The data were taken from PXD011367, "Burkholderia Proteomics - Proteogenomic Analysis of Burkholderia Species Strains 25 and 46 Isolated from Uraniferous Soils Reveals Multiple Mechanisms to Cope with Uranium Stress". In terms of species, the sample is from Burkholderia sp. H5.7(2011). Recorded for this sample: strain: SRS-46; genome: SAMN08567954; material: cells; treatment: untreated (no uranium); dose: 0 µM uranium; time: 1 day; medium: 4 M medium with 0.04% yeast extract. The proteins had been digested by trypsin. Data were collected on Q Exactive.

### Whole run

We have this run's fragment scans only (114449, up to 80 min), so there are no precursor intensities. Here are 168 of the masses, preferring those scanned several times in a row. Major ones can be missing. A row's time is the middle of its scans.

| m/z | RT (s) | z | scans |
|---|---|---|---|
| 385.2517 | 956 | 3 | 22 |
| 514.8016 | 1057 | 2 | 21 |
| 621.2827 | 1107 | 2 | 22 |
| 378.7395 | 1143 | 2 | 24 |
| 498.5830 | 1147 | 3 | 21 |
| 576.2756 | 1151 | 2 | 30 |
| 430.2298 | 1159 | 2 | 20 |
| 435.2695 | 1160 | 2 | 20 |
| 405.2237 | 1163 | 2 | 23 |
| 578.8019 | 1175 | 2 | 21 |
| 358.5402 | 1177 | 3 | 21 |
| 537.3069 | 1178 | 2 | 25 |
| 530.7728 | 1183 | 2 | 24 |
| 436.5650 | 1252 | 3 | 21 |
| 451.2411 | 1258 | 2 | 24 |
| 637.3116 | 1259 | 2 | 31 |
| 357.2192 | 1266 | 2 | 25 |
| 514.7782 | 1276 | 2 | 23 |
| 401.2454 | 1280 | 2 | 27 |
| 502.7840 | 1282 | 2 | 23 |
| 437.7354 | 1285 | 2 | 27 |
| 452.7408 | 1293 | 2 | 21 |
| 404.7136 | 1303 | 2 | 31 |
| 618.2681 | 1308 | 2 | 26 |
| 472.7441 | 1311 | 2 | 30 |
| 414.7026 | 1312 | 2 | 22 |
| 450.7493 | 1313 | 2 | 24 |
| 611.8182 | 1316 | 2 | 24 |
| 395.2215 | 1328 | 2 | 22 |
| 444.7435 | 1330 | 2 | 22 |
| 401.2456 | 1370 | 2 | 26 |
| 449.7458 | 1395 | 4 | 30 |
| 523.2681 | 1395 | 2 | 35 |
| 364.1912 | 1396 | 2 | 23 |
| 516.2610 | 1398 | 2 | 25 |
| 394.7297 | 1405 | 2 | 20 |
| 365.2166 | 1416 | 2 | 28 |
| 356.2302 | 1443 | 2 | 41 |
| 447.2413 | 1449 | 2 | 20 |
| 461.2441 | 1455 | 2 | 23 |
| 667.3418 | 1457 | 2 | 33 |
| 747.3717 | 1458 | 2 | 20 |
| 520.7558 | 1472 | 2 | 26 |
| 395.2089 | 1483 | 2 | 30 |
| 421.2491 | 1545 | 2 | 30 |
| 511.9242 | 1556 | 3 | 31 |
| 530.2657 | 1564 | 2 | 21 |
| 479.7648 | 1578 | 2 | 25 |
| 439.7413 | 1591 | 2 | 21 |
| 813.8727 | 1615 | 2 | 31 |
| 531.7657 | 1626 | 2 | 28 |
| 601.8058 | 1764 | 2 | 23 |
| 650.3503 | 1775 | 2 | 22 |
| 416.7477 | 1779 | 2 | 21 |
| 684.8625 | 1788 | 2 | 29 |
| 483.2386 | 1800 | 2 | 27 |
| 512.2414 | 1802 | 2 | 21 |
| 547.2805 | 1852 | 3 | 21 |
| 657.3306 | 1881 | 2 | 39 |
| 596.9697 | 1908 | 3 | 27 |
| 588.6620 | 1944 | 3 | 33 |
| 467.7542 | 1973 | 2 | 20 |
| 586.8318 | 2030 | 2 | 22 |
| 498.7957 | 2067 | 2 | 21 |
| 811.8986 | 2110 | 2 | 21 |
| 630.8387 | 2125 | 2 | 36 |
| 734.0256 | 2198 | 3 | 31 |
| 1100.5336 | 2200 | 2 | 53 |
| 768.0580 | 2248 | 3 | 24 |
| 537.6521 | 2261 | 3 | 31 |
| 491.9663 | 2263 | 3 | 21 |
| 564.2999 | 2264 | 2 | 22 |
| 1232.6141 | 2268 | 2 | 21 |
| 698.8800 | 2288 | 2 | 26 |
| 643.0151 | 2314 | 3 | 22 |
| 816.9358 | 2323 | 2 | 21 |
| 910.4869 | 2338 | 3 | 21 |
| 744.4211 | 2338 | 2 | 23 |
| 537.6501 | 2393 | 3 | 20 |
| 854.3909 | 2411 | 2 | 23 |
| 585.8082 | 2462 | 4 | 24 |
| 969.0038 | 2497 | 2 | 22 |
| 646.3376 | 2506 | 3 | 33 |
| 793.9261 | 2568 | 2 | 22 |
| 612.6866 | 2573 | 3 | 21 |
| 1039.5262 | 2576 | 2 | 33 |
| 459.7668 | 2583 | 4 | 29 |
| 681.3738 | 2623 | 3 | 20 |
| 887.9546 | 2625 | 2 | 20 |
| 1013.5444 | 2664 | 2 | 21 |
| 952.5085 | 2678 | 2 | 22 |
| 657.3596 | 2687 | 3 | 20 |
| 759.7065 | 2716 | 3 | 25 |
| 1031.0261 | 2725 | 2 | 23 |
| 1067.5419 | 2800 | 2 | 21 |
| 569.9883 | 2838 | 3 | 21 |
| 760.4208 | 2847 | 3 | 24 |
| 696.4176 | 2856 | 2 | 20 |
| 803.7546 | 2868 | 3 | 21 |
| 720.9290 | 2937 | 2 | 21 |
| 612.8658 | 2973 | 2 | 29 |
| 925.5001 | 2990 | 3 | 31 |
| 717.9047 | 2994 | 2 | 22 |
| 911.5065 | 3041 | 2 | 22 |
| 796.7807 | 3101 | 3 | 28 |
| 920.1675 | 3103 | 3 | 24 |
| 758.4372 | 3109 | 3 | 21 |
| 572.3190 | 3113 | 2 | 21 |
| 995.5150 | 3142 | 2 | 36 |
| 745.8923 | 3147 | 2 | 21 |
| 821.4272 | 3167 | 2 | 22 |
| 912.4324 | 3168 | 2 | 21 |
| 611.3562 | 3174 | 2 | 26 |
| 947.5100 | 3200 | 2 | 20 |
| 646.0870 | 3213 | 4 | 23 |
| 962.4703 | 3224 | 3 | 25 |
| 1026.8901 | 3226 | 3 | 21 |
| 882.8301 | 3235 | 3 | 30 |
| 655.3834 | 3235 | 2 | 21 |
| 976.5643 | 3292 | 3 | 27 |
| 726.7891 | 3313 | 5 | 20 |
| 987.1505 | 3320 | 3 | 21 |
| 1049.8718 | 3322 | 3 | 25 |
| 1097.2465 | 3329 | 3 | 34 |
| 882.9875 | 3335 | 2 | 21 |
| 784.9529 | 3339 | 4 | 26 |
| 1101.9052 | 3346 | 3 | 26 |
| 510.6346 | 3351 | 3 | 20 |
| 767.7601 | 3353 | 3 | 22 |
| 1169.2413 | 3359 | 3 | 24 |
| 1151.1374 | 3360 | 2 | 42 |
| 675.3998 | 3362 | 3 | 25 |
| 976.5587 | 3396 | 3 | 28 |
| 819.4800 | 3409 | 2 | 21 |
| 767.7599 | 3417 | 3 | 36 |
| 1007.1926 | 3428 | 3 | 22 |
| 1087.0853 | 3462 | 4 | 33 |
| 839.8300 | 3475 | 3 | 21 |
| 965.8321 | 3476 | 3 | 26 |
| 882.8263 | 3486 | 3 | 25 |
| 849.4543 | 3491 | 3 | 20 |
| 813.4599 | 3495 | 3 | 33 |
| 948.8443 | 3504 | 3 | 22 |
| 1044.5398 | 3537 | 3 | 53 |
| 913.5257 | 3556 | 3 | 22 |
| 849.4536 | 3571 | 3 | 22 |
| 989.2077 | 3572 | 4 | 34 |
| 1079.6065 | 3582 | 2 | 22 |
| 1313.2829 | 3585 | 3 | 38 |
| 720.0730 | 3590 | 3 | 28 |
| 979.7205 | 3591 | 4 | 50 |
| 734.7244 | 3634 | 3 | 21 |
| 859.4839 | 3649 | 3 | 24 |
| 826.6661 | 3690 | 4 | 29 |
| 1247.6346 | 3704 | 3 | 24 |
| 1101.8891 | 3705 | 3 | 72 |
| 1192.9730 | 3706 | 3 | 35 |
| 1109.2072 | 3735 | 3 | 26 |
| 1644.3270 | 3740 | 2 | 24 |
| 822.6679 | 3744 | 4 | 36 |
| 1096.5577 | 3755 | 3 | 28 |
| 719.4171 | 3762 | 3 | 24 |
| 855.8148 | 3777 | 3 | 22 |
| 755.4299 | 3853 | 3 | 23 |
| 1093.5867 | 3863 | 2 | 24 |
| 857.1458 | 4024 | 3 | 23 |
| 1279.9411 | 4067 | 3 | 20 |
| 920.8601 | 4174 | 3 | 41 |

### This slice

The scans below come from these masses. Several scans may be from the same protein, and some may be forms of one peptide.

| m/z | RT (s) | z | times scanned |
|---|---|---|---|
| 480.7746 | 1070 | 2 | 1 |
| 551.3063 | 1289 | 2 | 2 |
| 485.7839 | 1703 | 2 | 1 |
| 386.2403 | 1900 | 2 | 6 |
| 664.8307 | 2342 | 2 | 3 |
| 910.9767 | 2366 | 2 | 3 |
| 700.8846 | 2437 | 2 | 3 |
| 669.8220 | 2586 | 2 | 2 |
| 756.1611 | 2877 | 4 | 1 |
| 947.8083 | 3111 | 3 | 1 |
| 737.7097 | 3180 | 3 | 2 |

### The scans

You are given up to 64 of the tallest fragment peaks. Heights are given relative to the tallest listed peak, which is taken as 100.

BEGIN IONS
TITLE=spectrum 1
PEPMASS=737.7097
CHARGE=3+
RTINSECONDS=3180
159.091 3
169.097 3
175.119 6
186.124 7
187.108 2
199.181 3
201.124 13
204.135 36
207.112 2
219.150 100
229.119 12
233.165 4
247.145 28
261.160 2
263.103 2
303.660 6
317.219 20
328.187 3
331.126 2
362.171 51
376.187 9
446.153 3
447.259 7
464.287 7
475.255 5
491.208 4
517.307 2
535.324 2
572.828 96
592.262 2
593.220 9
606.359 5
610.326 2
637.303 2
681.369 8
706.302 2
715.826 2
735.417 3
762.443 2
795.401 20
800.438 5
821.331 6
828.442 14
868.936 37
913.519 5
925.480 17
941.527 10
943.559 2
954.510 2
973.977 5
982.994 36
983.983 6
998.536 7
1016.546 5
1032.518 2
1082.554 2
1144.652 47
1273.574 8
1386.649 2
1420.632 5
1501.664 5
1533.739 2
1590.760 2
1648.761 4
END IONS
Explained peaks: [(204.14, "y2 +GK"), (317.22, "y3 +L"), (464.29, "y4 +F"), (535.32, "y5 +A"), (606.36, "y6 +A"), (1144.65, "y11"), (572.83, "y11++"), (795.40, "y15++"), (868.94, "y16++ +F"), (925.48, "y17++ +L"), (982.99, "y18++ +D"), (1032.52, "y19++ +V"), (247.15, "b2 +FV"), (362.17, "b3 +D"), (475.26, "b4 +L"), (186.12, "y2-H2O"), (187.11, "y2-NH3"), (447.26, "y4-NH3"), (973.98, "y18-H2O++"), (219.15, "a2"), (201.12, "int DL-CO"), (229.12, "int DL"), (233.17, "int LF-CO"), (261.16, "int LF"), (263.10, "int FD"), (328.19, "int VDL"), (331.13, "int DTN"), (376.19, "int DLF"), (446.15, "int DTND")]
Candidate: FVDLFDTNDPREGVAAFLGK (0.99)

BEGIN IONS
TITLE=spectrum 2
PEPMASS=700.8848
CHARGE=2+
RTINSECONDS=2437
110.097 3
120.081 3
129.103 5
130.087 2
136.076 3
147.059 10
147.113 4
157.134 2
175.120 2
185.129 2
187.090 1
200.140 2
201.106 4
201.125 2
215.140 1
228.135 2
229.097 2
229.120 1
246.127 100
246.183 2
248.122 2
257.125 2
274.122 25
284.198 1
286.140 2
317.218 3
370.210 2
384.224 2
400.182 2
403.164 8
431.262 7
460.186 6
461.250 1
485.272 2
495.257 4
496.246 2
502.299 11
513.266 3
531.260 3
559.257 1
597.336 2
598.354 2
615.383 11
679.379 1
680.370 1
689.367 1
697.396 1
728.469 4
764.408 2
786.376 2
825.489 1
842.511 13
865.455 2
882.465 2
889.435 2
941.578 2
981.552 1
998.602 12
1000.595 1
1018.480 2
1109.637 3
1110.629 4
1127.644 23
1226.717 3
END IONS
Explained peaks: [(175.12, "y1 +R"), (461.25, "y5"), (889.44, "y9"), (1018.48, "y10 +E"), (284.20, "b3 +IGL"), (559.26, "y6-NH3")]
Candidate: IGLVEDVVDSGAAR (0.90)

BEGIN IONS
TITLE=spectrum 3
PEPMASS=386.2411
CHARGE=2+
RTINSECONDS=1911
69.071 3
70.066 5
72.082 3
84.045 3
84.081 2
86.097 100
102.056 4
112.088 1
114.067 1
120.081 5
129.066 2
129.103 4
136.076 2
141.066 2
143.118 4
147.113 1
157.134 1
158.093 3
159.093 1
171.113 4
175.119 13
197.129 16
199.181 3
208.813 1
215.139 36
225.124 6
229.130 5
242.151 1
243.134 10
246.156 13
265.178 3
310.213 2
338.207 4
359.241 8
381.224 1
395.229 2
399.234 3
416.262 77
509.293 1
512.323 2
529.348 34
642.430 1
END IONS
Explained peaks: [(175.12, "y1 +R"), (246.16, "y2 +A"), (359.24, "y3 +L"), (416.26, "y4 +G"), (529.35, "y5 +I"), (265.18, "y5++"), (642.43, "y6 +L"), (243.13, "b2 +EL"), (158.09, "y1-NH3"), (229.13, "y2-NH3"), (399.23, "y4-NH3"), (512.32, "y5-NH3"), (225.12, "b2-H2O"), (338.21, "b3-H2O"), (395.23, "b4-H2O"), (102.06, "a1"), (215.14, "a2"), (143.12, "int IG-CO"), (171.11, "int IG"), (242.15, "int GLA"), (84.05, "imm(E-H2O)"), (86.10, "imm(L/I)"), (112.09, "imm(R-NH3)")]
Candidate: ELIGLAR (0.95)

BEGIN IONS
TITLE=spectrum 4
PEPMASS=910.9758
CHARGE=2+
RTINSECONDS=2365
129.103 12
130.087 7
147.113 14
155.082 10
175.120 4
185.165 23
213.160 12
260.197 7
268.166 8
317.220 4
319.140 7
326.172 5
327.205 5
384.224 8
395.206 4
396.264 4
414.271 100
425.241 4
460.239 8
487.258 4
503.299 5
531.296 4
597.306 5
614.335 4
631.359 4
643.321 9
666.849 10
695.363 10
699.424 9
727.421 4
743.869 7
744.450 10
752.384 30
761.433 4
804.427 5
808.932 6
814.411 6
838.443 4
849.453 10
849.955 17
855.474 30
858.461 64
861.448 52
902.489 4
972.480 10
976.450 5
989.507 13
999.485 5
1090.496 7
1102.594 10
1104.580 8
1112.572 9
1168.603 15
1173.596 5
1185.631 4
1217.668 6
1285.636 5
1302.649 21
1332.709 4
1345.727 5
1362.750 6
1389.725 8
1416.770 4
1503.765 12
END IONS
Explained peaks: [(175.12, "y1 +R"), (395.21, "y3 +GY"), (761.43, "y7"), (1104.58, "y10 +TQN"), (1217.67, "y11 +I"), (1345.73, "y13 +GA"), (1416.77, "y14 +A"), (1362.75, "b15-CH4SO")]
Candidate: SGLM[+15.9949]AGAITQNPVGIGYR (0.90)

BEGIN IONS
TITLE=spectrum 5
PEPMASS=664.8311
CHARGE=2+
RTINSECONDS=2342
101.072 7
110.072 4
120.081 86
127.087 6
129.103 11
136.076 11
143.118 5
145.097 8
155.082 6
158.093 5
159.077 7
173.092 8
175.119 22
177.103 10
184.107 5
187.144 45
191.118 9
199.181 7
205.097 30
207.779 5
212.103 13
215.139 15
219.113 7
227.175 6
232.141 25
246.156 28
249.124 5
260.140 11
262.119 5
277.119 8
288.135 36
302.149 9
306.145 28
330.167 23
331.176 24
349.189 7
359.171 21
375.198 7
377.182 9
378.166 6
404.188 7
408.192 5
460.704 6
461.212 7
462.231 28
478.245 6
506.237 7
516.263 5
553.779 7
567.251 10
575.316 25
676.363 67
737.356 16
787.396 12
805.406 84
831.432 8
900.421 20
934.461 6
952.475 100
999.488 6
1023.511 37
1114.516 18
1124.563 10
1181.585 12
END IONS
Explained peaks: [(175.12, "y1 +R"), (246.16, "y2 +A"), (375.20, "y3 +E"), (462.23, "y4 +S"), (575.32, "y5 +L"), (676.36, "y6 +T"), (805.41, "y7 +E"), (952.48, "y8 +F"), (1023.51, "y9 +A"), (1124.56, "y10 +T"), (1181.59, "y11 +G"), (205.10, "b2 +FG"), (306.15, "b3 +T"), (377.18, "b4 +A"), (158.09, "y1-NH3"), (787.40, "y7-H2O"), (934.46, "y8-H2O"), (553.78, "y10-H2O++"), (288.14, "b3-H2O"), (359.17, "b4-H2O"), (506.24, "b5-H2O"), (177.10, "a2"), (349.19, "a4"), (145.10, "int TA-CO"), (155.08, "int TA-H2O"), (159.08, "int GT"), (173.09, "int TA"), (191.12, "int AF-CO"), (219.11, "int AF"), (249.12, "int FE-CO"), (277.12, "int FE"), (378.17, "int FET"), (120.08, "imm(F)")]
Candidate: FGTAFETLSEAR (0.99)
Probably mixed in: TIDVYAVYGDGR [z=2] - b2 215.14, y2 232.14, b3 330.17, y4 404.19, y5 567.25, y7 737.36, y8 900.42, y9 999.49, y10 1114.52

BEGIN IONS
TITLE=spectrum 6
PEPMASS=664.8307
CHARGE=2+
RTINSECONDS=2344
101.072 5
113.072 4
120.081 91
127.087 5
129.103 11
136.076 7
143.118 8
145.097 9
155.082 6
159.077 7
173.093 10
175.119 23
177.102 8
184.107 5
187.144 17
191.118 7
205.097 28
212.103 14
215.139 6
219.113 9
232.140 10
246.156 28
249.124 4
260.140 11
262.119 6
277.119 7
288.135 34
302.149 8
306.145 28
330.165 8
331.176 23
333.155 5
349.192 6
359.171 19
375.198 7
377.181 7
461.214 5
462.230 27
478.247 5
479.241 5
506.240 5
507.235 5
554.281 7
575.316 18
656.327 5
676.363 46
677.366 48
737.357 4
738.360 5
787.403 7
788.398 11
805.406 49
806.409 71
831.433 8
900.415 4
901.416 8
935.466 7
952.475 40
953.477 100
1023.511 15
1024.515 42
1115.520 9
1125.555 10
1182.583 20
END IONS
Same precursor as scan 5 and at about the same time. Recurring here: that scan's y2, y3, y4, y5, y6, y7, y8 and y9.
Explained peaks: [(175.12, "y1 +R"), (246.16, "y2 +A"), (375.20, "y3 +E"), (462.23, "y4 +S"), (575.32, "y5 +L"), (676.36, "y6 +T"), (805.41, "y7 +E"), (952.48, "y8 +F"), (1023.51, "y9 +A"), (205.10, "b2 +FG"), (306.15, "b3 +T"), (377.18, "b4 +A"), (787.40, "y7-H2O"), (288.14, "b3-H2O"), (359.17, "b4-H2O"), (506.24, "b5-H2O"), (177.10, "a2"), (145.10, "int TA-CO"), (155.08, "int TA-H2O"), (159.08, "int GT"), (173.09, "int TA"), (187.14, "int TL-CO"), (191.12, "int AF-CO"), (215.14, "int TL"), (219.11, "int AF"), (249.12, "int FE-CO"), (277.12, "int FE"), (330.17, "int LSE"), (120.08, "imm(F)")]
Candidate: FGTAFETLSEAR (0.99)

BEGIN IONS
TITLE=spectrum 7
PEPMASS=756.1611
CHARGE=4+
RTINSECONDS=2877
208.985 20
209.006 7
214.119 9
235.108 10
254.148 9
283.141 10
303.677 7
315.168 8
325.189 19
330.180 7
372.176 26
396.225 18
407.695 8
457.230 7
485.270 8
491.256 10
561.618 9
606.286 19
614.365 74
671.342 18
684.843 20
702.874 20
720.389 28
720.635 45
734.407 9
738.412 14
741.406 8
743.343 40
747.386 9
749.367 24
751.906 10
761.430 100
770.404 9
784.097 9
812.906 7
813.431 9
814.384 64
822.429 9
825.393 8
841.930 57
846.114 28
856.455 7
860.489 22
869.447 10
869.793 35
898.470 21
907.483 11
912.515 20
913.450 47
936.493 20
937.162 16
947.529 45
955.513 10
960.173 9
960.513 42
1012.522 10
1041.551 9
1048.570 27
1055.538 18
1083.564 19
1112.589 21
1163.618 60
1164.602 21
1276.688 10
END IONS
Explained peaks: [(491.26, "y4"), (606.29, "y5 +D"), (743.34, "y6 +H"), (372.18, "y6++"), (814.38, "y7 +A"), (407.70, "y7++"), (913.45, "y8 +V"), (457.23, "y8++"), (1012.52, "y9 +V"), (1083.56, "y10 +A"), (684.84, "y13++ +GEV"), (749.37, "y14++ +E"), (813.43, "y15++ +K"), (841.93, "y16++ +G"), (561.62, "y16+++"), (898.47, "y17++ +I"), (741.41, "y21+++"), (784.10, "y22+++ +K"), (822.43, "y23+++ +D"), (846.11, "y24+++ +A"), (869.79, "y25+++ +A"), (907.48, "y26+++ +L"), (936.49, "y27+++ +S"), (960.17, "y28+++ +A"), (720.39, "y28++++"), (214.12, "b3 +AAA"), (485.27, "b6 +SLA"), (671.34, "b8 +AD"), (912.52, "b10 +KL"), (1112.59, "b12 +AE"), (1164.60, "y11-H2O"), (283.14, "b4-H2O"), (396.23, "b5-H2O"), (960.51, "b20-H2O++"), (315.17, "int ADK"), (720.64, "y28++++ iso1")]
Candidate: AAASLAADKLAELIGKEGEVAVVAHDQTSR at M+1 (0.99)

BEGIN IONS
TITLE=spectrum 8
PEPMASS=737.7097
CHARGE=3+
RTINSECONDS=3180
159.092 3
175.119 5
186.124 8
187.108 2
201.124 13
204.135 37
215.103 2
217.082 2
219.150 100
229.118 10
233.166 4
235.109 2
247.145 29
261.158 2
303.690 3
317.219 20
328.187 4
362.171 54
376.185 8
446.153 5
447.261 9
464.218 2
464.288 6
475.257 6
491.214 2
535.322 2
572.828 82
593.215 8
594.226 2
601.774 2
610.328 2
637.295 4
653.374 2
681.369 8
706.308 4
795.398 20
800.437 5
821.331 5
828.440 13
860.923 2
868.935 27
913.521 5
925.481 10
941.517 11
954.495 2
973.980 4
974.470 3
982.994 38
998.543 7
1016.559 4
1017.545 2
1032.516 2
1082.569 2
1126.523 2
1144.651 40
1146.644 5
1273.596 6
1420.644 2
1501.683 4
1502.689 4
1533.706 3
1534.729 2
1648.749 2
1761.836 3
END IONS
The same precursor as scan 1 and at about the same time. Recurring here: that scan's y5, y11, y11++, y15++, y16++, y17++, y18++ and y19++.
Explained peaks: [(204.14, "y2 +GK"), (317.22, "y3 +L"), (464.29, "y4 +F"), (535.32, "y5 +A"), (1144.65, "y11"), (572.83, "y11++"), (795.40, "y15++"), (868.94, "y16++ +F"), (925.48, "y17++ +L"), (982.99, "y18++ +D"), (1032.52, "y19++ +V"), (247.15, "b2 +FV"), (362.17, "b3 +D"), (475.26, "b4 +L"), (186.12, "y2-H2O"), (187.11, "y2-NH3"), (447.26, "y4-NH3"), (973.98, "y18-H2O++"), (974.47, "y18-NH3++"), (219.15, "a2"), (201.12, "int DL-CO"), (215.10, "int VD"), (217.08, "int DT"), (229.12, "int DL"), (233.17, "int LF-CO"), (261.16, "int LF"), (328.19, "int VDL"), (376.19, "int DLF"), (446.15, "int DTND"), (491.21, "int DLFD"), (610.33, "int PREGVA")]
Candidate: FVDLFDTNDPREGVAAFLGK (0.99)

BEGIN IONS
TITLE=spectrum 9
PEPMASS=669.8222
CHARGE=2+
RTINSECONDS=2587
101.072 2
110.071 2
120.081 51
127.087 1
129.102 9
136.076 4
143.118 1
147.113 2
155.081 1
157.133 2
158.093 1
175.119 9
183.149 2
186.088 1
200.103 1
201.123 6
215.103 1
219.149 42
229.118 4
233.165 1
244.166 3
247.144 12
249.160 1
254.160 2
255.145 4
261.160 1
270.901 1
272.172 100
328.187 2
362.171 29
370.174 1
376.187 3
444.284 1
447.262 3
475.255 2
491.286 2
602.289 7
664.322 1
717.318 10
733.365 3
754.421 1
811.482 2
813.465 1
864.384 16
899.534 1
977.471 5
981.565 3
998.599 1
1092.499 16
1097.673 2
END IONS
Compared with scan 1, the neutral mass is about 872.48 Da lighter. Shared peaks include scan 1's b2, b3 and b4. Shifted by that mass: scan 1's y11 to 272.17 (y2 here).
Explained peaks: [(175.12, "y1 +R"), (272.17, "y2 +P"), (602.29, "y5 +TND"), (717.32, "y6 +D"), (864.38, "y7 +F"), (977.47, "y8 +L"), (1092.50, "y9 +D"), (247.14, "b2 +FV"), (362.17, "b3 +D"), (475.26, "b4 +L"), (158.09, "y1-NH3"), (254.16, "y2-H2O"), (255.15, "y2-NH3"), (370.17, "y3-NH3"), (219.15, "a2"), (447.26, "a4"), (201.12, "int DL-CO"), (215.10, "int VD"), (229.12, "int DL"), (233.17, "int LF-CO"), (261.16, "int LF"), (328.19, "int VDL"), (376.19, "int DLF"), (120.08, "imm(F)")]
Candidate: FVDLFDTNDPR (0.99)

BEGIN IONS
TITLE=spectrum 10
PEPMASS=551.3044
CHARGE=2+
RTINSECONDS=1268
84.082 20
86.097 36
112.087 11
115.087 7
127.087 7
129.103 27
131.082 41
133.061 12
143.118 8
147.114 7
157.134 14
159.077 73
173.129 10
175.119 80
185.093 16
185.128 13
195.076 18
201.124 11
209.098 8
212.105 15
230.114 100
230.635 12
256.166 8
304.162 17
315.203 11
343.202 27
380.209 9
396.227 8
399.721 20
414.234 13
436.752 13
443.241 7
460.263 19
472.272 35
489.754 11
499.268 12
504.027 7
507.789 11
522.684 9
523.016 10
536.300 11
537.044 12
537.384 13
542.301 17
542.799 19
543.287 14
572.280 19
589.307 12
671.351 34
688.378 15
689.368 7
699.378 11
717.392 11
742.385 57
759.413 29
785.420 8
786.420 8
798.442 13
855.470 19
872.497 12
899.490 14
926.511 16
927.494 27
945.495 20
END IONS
Explained peaks: [(175.12, "y1 +R"), (304.16, "y2 +E"), (460.26, "y3 +R"), (589.31, "y4 +E"), (688.38, "y5 +V"), (759.41, "y6 +A"), (380.21, "y6++"), (872.50, "y7 +L"), (436.75, "y7++"), (472.27, "y8++ +A"), (507.79, "y9++ +A"), (159.08, "b2 +SA"), (230.11, "b3 +A"), (343.20, "b4 +L"), (414.23, "b5 +A"), (798.44, "b8 +VER"), (927.49, "b9 +E"), (443.24, "y3-NH3"), (572.28, "y4-NH3"), (671.35, "y5-NH3"), (742.39, "y6-NH3"), (855.47, "y7-NH3"), (926.51, "y8-NH3"), (212.11, "b3-H2O"), (396.23, "b5-H2O"), (131.08, "a2"), (315.20, "a4"), (542.30, "precursor-H2O++"), (157.13, "int AL-CO"), (185.13, "int AL"), (256.17, "int AAL"), (86.10, "imm(L/I)"), (112.09, "imm(R-NH3)"), (542.80, "precursor-H2O++ iso1")]
Candidate: SAALAVERER (0.99)

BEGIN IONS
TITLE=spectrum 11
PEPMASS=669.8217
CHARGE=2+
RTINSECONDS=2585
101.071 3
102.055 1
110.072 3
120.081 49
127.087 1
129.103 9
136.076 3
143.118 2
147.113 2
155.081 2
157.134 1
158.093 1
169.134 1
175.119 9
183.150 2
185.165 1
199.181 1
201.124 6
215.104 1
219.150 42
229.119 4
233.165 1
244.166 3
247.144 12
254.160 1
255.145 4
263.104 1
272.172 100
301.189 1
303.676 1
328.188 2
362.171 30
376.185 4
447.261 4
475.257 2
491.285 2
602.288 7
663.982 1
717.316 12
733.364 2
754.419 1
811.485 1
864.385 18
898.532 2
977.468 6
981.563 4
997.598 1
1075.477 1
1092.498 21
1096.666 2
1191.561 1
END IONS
Same precursor as scan 9 and at about the same time. Shared peaks include scan 9's b4, y1, y2, y5, y6, y7, y8 and y9.
Explained peaks: [(175.12, "y1 +R"), (272.17, "y2 +P"), (602.29, "y5 +TND"), (717.32, "y6 +D"), (864.39, "y7 +F"), (977.47, "y8 +L"), (1092.50, "y9 +D"), (1191.56, "y10 +V"), (247.14, "b2 +FV"), (362.17, "b3 +D"), (475.26, "b4 +L"), (158.09, "y1-NH3"), (254.16, "y2-H2O"), (255.15, "y2-NH3"), (1075.48, "y9-NH3"), (219.15, "a2"), (447.26, "a4"), (201.12, "int DL-CO"), (215.10, "int VD"), (229.12, "int DL"), (263.10, "int FD"), (328.19, "int VDL"), (376.19, "int DLF"), (120.08, "imm(F)")]
Candidate: FVDLFDTNDPR (0.99)

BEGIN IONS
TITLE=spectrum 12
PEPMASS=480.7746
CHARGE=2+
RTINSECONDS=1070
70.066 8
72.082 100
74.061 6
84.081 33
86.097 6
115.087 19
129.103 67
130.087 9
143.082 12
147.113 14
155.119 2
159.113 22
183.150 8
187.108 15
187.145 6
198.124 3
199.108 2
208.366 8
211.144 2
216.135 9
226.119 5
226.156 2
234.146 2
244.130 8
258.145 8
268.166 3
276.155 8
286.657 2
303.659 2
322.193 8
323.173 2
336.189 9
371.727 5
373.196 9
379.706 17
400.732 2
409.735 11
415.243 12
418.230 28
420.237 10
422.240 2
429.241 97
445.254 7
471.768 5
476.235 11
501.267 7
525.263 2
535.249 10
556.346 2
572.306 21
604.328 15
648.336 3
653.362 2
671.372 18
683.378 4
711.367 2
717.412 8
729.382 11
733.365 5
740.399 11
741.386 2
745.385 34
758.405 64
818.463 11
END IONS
Explained peaks: [(147.11, "y1 +K"), (276.16, "y2 +E"), (476.24, "y4 +AE"), (604.33, "y5 +K"), (717.41, "y6 +L"), (818.46, "y7 +T"), (409.74, "y7++"), (445.25, "y8++ +A"), (143.08, "b2 +AA"), (244.13, "b3 +T"), (556.35, "b6 +LKA"), (129.10, "y1-H2O"), (130.09, "y1-NH3"), (258.15, "y2-H2O"), (400.73, "y7-H2O++"), (226.12, "b3-H2O"), (115.09, "a2"), (216.14, "a3"), (471.77, "precursor-H2O++"), (74.06, "imm(T)"), (84.08, "imm(K-NH3)"), (86.10, "imm(L/I)")]
Candidate: AATLKAEEK (0.99)

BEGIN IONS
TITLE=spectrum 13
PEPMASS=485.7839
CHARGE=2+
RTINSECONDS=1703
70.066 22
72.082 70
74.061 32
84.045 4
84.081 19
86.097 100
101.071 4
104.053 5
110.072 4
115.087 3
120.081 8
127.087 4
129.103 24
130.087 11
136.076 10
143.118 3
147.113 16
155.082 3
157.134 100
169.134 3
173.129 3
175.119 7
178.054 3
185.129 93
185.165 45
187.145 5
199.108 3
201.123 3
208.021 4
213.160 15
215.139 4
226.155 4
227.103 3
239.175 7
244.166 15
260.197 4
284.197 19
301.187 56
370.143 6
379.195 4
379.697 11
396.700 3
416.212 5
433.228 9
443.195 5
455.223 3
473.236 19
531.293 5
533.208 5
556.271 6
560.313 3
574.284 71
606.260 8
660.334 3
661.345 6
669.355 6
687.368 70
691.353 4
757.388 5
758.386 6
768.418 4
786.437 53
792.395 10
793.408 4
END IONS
Explained peaks: [(147.11, "y1 +K"), (244.17, "y2 +P"), (301.19, "y3 +G"), (416.21, "y4 +D"), (473.24, "y5 +G"), (574.28, "y6 +T"), (687.37, "y7 +I"), (786.44, "y8 +V"), (185.13, "b2 +AL"), (284.20, "b3 +V"), (129.10, "y1-H2O"), (130.09, "y1-NH3"), (226.16, "y2-H2O"), (455.22, "y5-H2O"), (556.27, "y6-H2O"), (669.36, "y7-H2O"), (157.13, "a2"), (127.09, "int GP-CO"), (155.08, "int GP"), (185.17, "int LV-CO"), (187.15, "int IT-CO"), (213.16, "int LV"), (215.14, "int IT"), (70.07, "imm(P)"), (72.08, "imm(V)"), (74.06, "imm(T)"), (84.08, "imm(K-NH3)"), (86.10, "imm(L/I)")]
Candidate: ALVITGDGPK (0.99)

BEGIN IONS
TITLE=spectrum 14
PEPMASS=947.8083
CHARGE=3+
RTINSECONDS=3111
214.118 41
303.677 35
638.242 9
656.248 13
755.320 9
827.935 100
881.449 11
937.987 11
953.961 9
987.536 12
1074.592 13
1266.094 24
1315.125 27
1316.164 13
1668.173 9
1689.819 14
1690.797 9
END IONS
Explained peaks: none made
Candidate: not identified

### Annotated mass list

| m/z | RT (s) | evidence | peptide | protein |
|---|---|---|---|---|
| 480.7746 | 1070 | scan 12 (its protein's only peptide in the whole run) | AATLKAEEK | Muconolactone Delta-isomerase (A0A0J5WMG4) (rests on one peptide) |
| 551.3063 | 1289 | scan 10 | SAALAVERER | Enoyl-CoA hydratase (A0A1R1J9L4) |
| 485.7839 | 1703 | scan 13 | ALVITGDGPK | Enoyl-CoA hydratase (A0A1R1J9L4) |
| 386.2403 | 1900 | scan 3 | ELIGLAR | Enoyl-CoA hydratase (A0A1R1J9L4) |
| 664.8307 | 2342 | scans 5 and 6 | FGTAFETLSEAR | Enoyl-CoA hydratase (A0A1R1J9L4) |
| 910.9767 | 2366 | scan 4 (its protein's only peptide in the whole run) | SGLM[+15.9949]AGAITQNPVGIGYR | LacI family transcriptional regulator (A0AAW3NCW4) (rests on one peptide) |
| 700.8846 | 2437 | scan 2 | IGLVEDVVDSGAAR | a variant or close relative of Enoyl-CoA hydratase (A0A1R1J9L4) |
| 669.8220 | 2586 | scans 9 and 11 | FVDLFDTNDPR | Enoyl-CoA hydratase (A0A1R1J9L4) |
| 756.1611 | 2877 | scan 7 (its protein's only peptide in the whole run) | AAASLAADKLAELIGKEGEVAVVAHDQTSR at M+1 | LacI family transcriptional regulator (A0AAW3NCW4) (rests on one peptide) |
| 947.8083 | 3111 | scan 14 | unassigned | - |
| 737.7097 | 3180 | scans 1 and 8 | FVDLFDTNDPREGVAAFLGK | Enoyl-CoA hydratase (A0A1R1J9L4) |

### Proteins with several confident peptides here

- Scans 1, 2, 3, 5, 6, 8, 9, 10, 11 and 13: 7 peptides of Enoyl-CoA hydratase (BW685_19765, A0A1R1J9L4, Burkholderia ubonensis) or of its close relatives.
- Scans 4 and 7: 2 peptides of LacI family transcriptional regulator (WK53_05520, A0AAW3NCW4, Burkholderia ubonensis). These scans cover residues 135-164 and 255-272 of its 313 residues.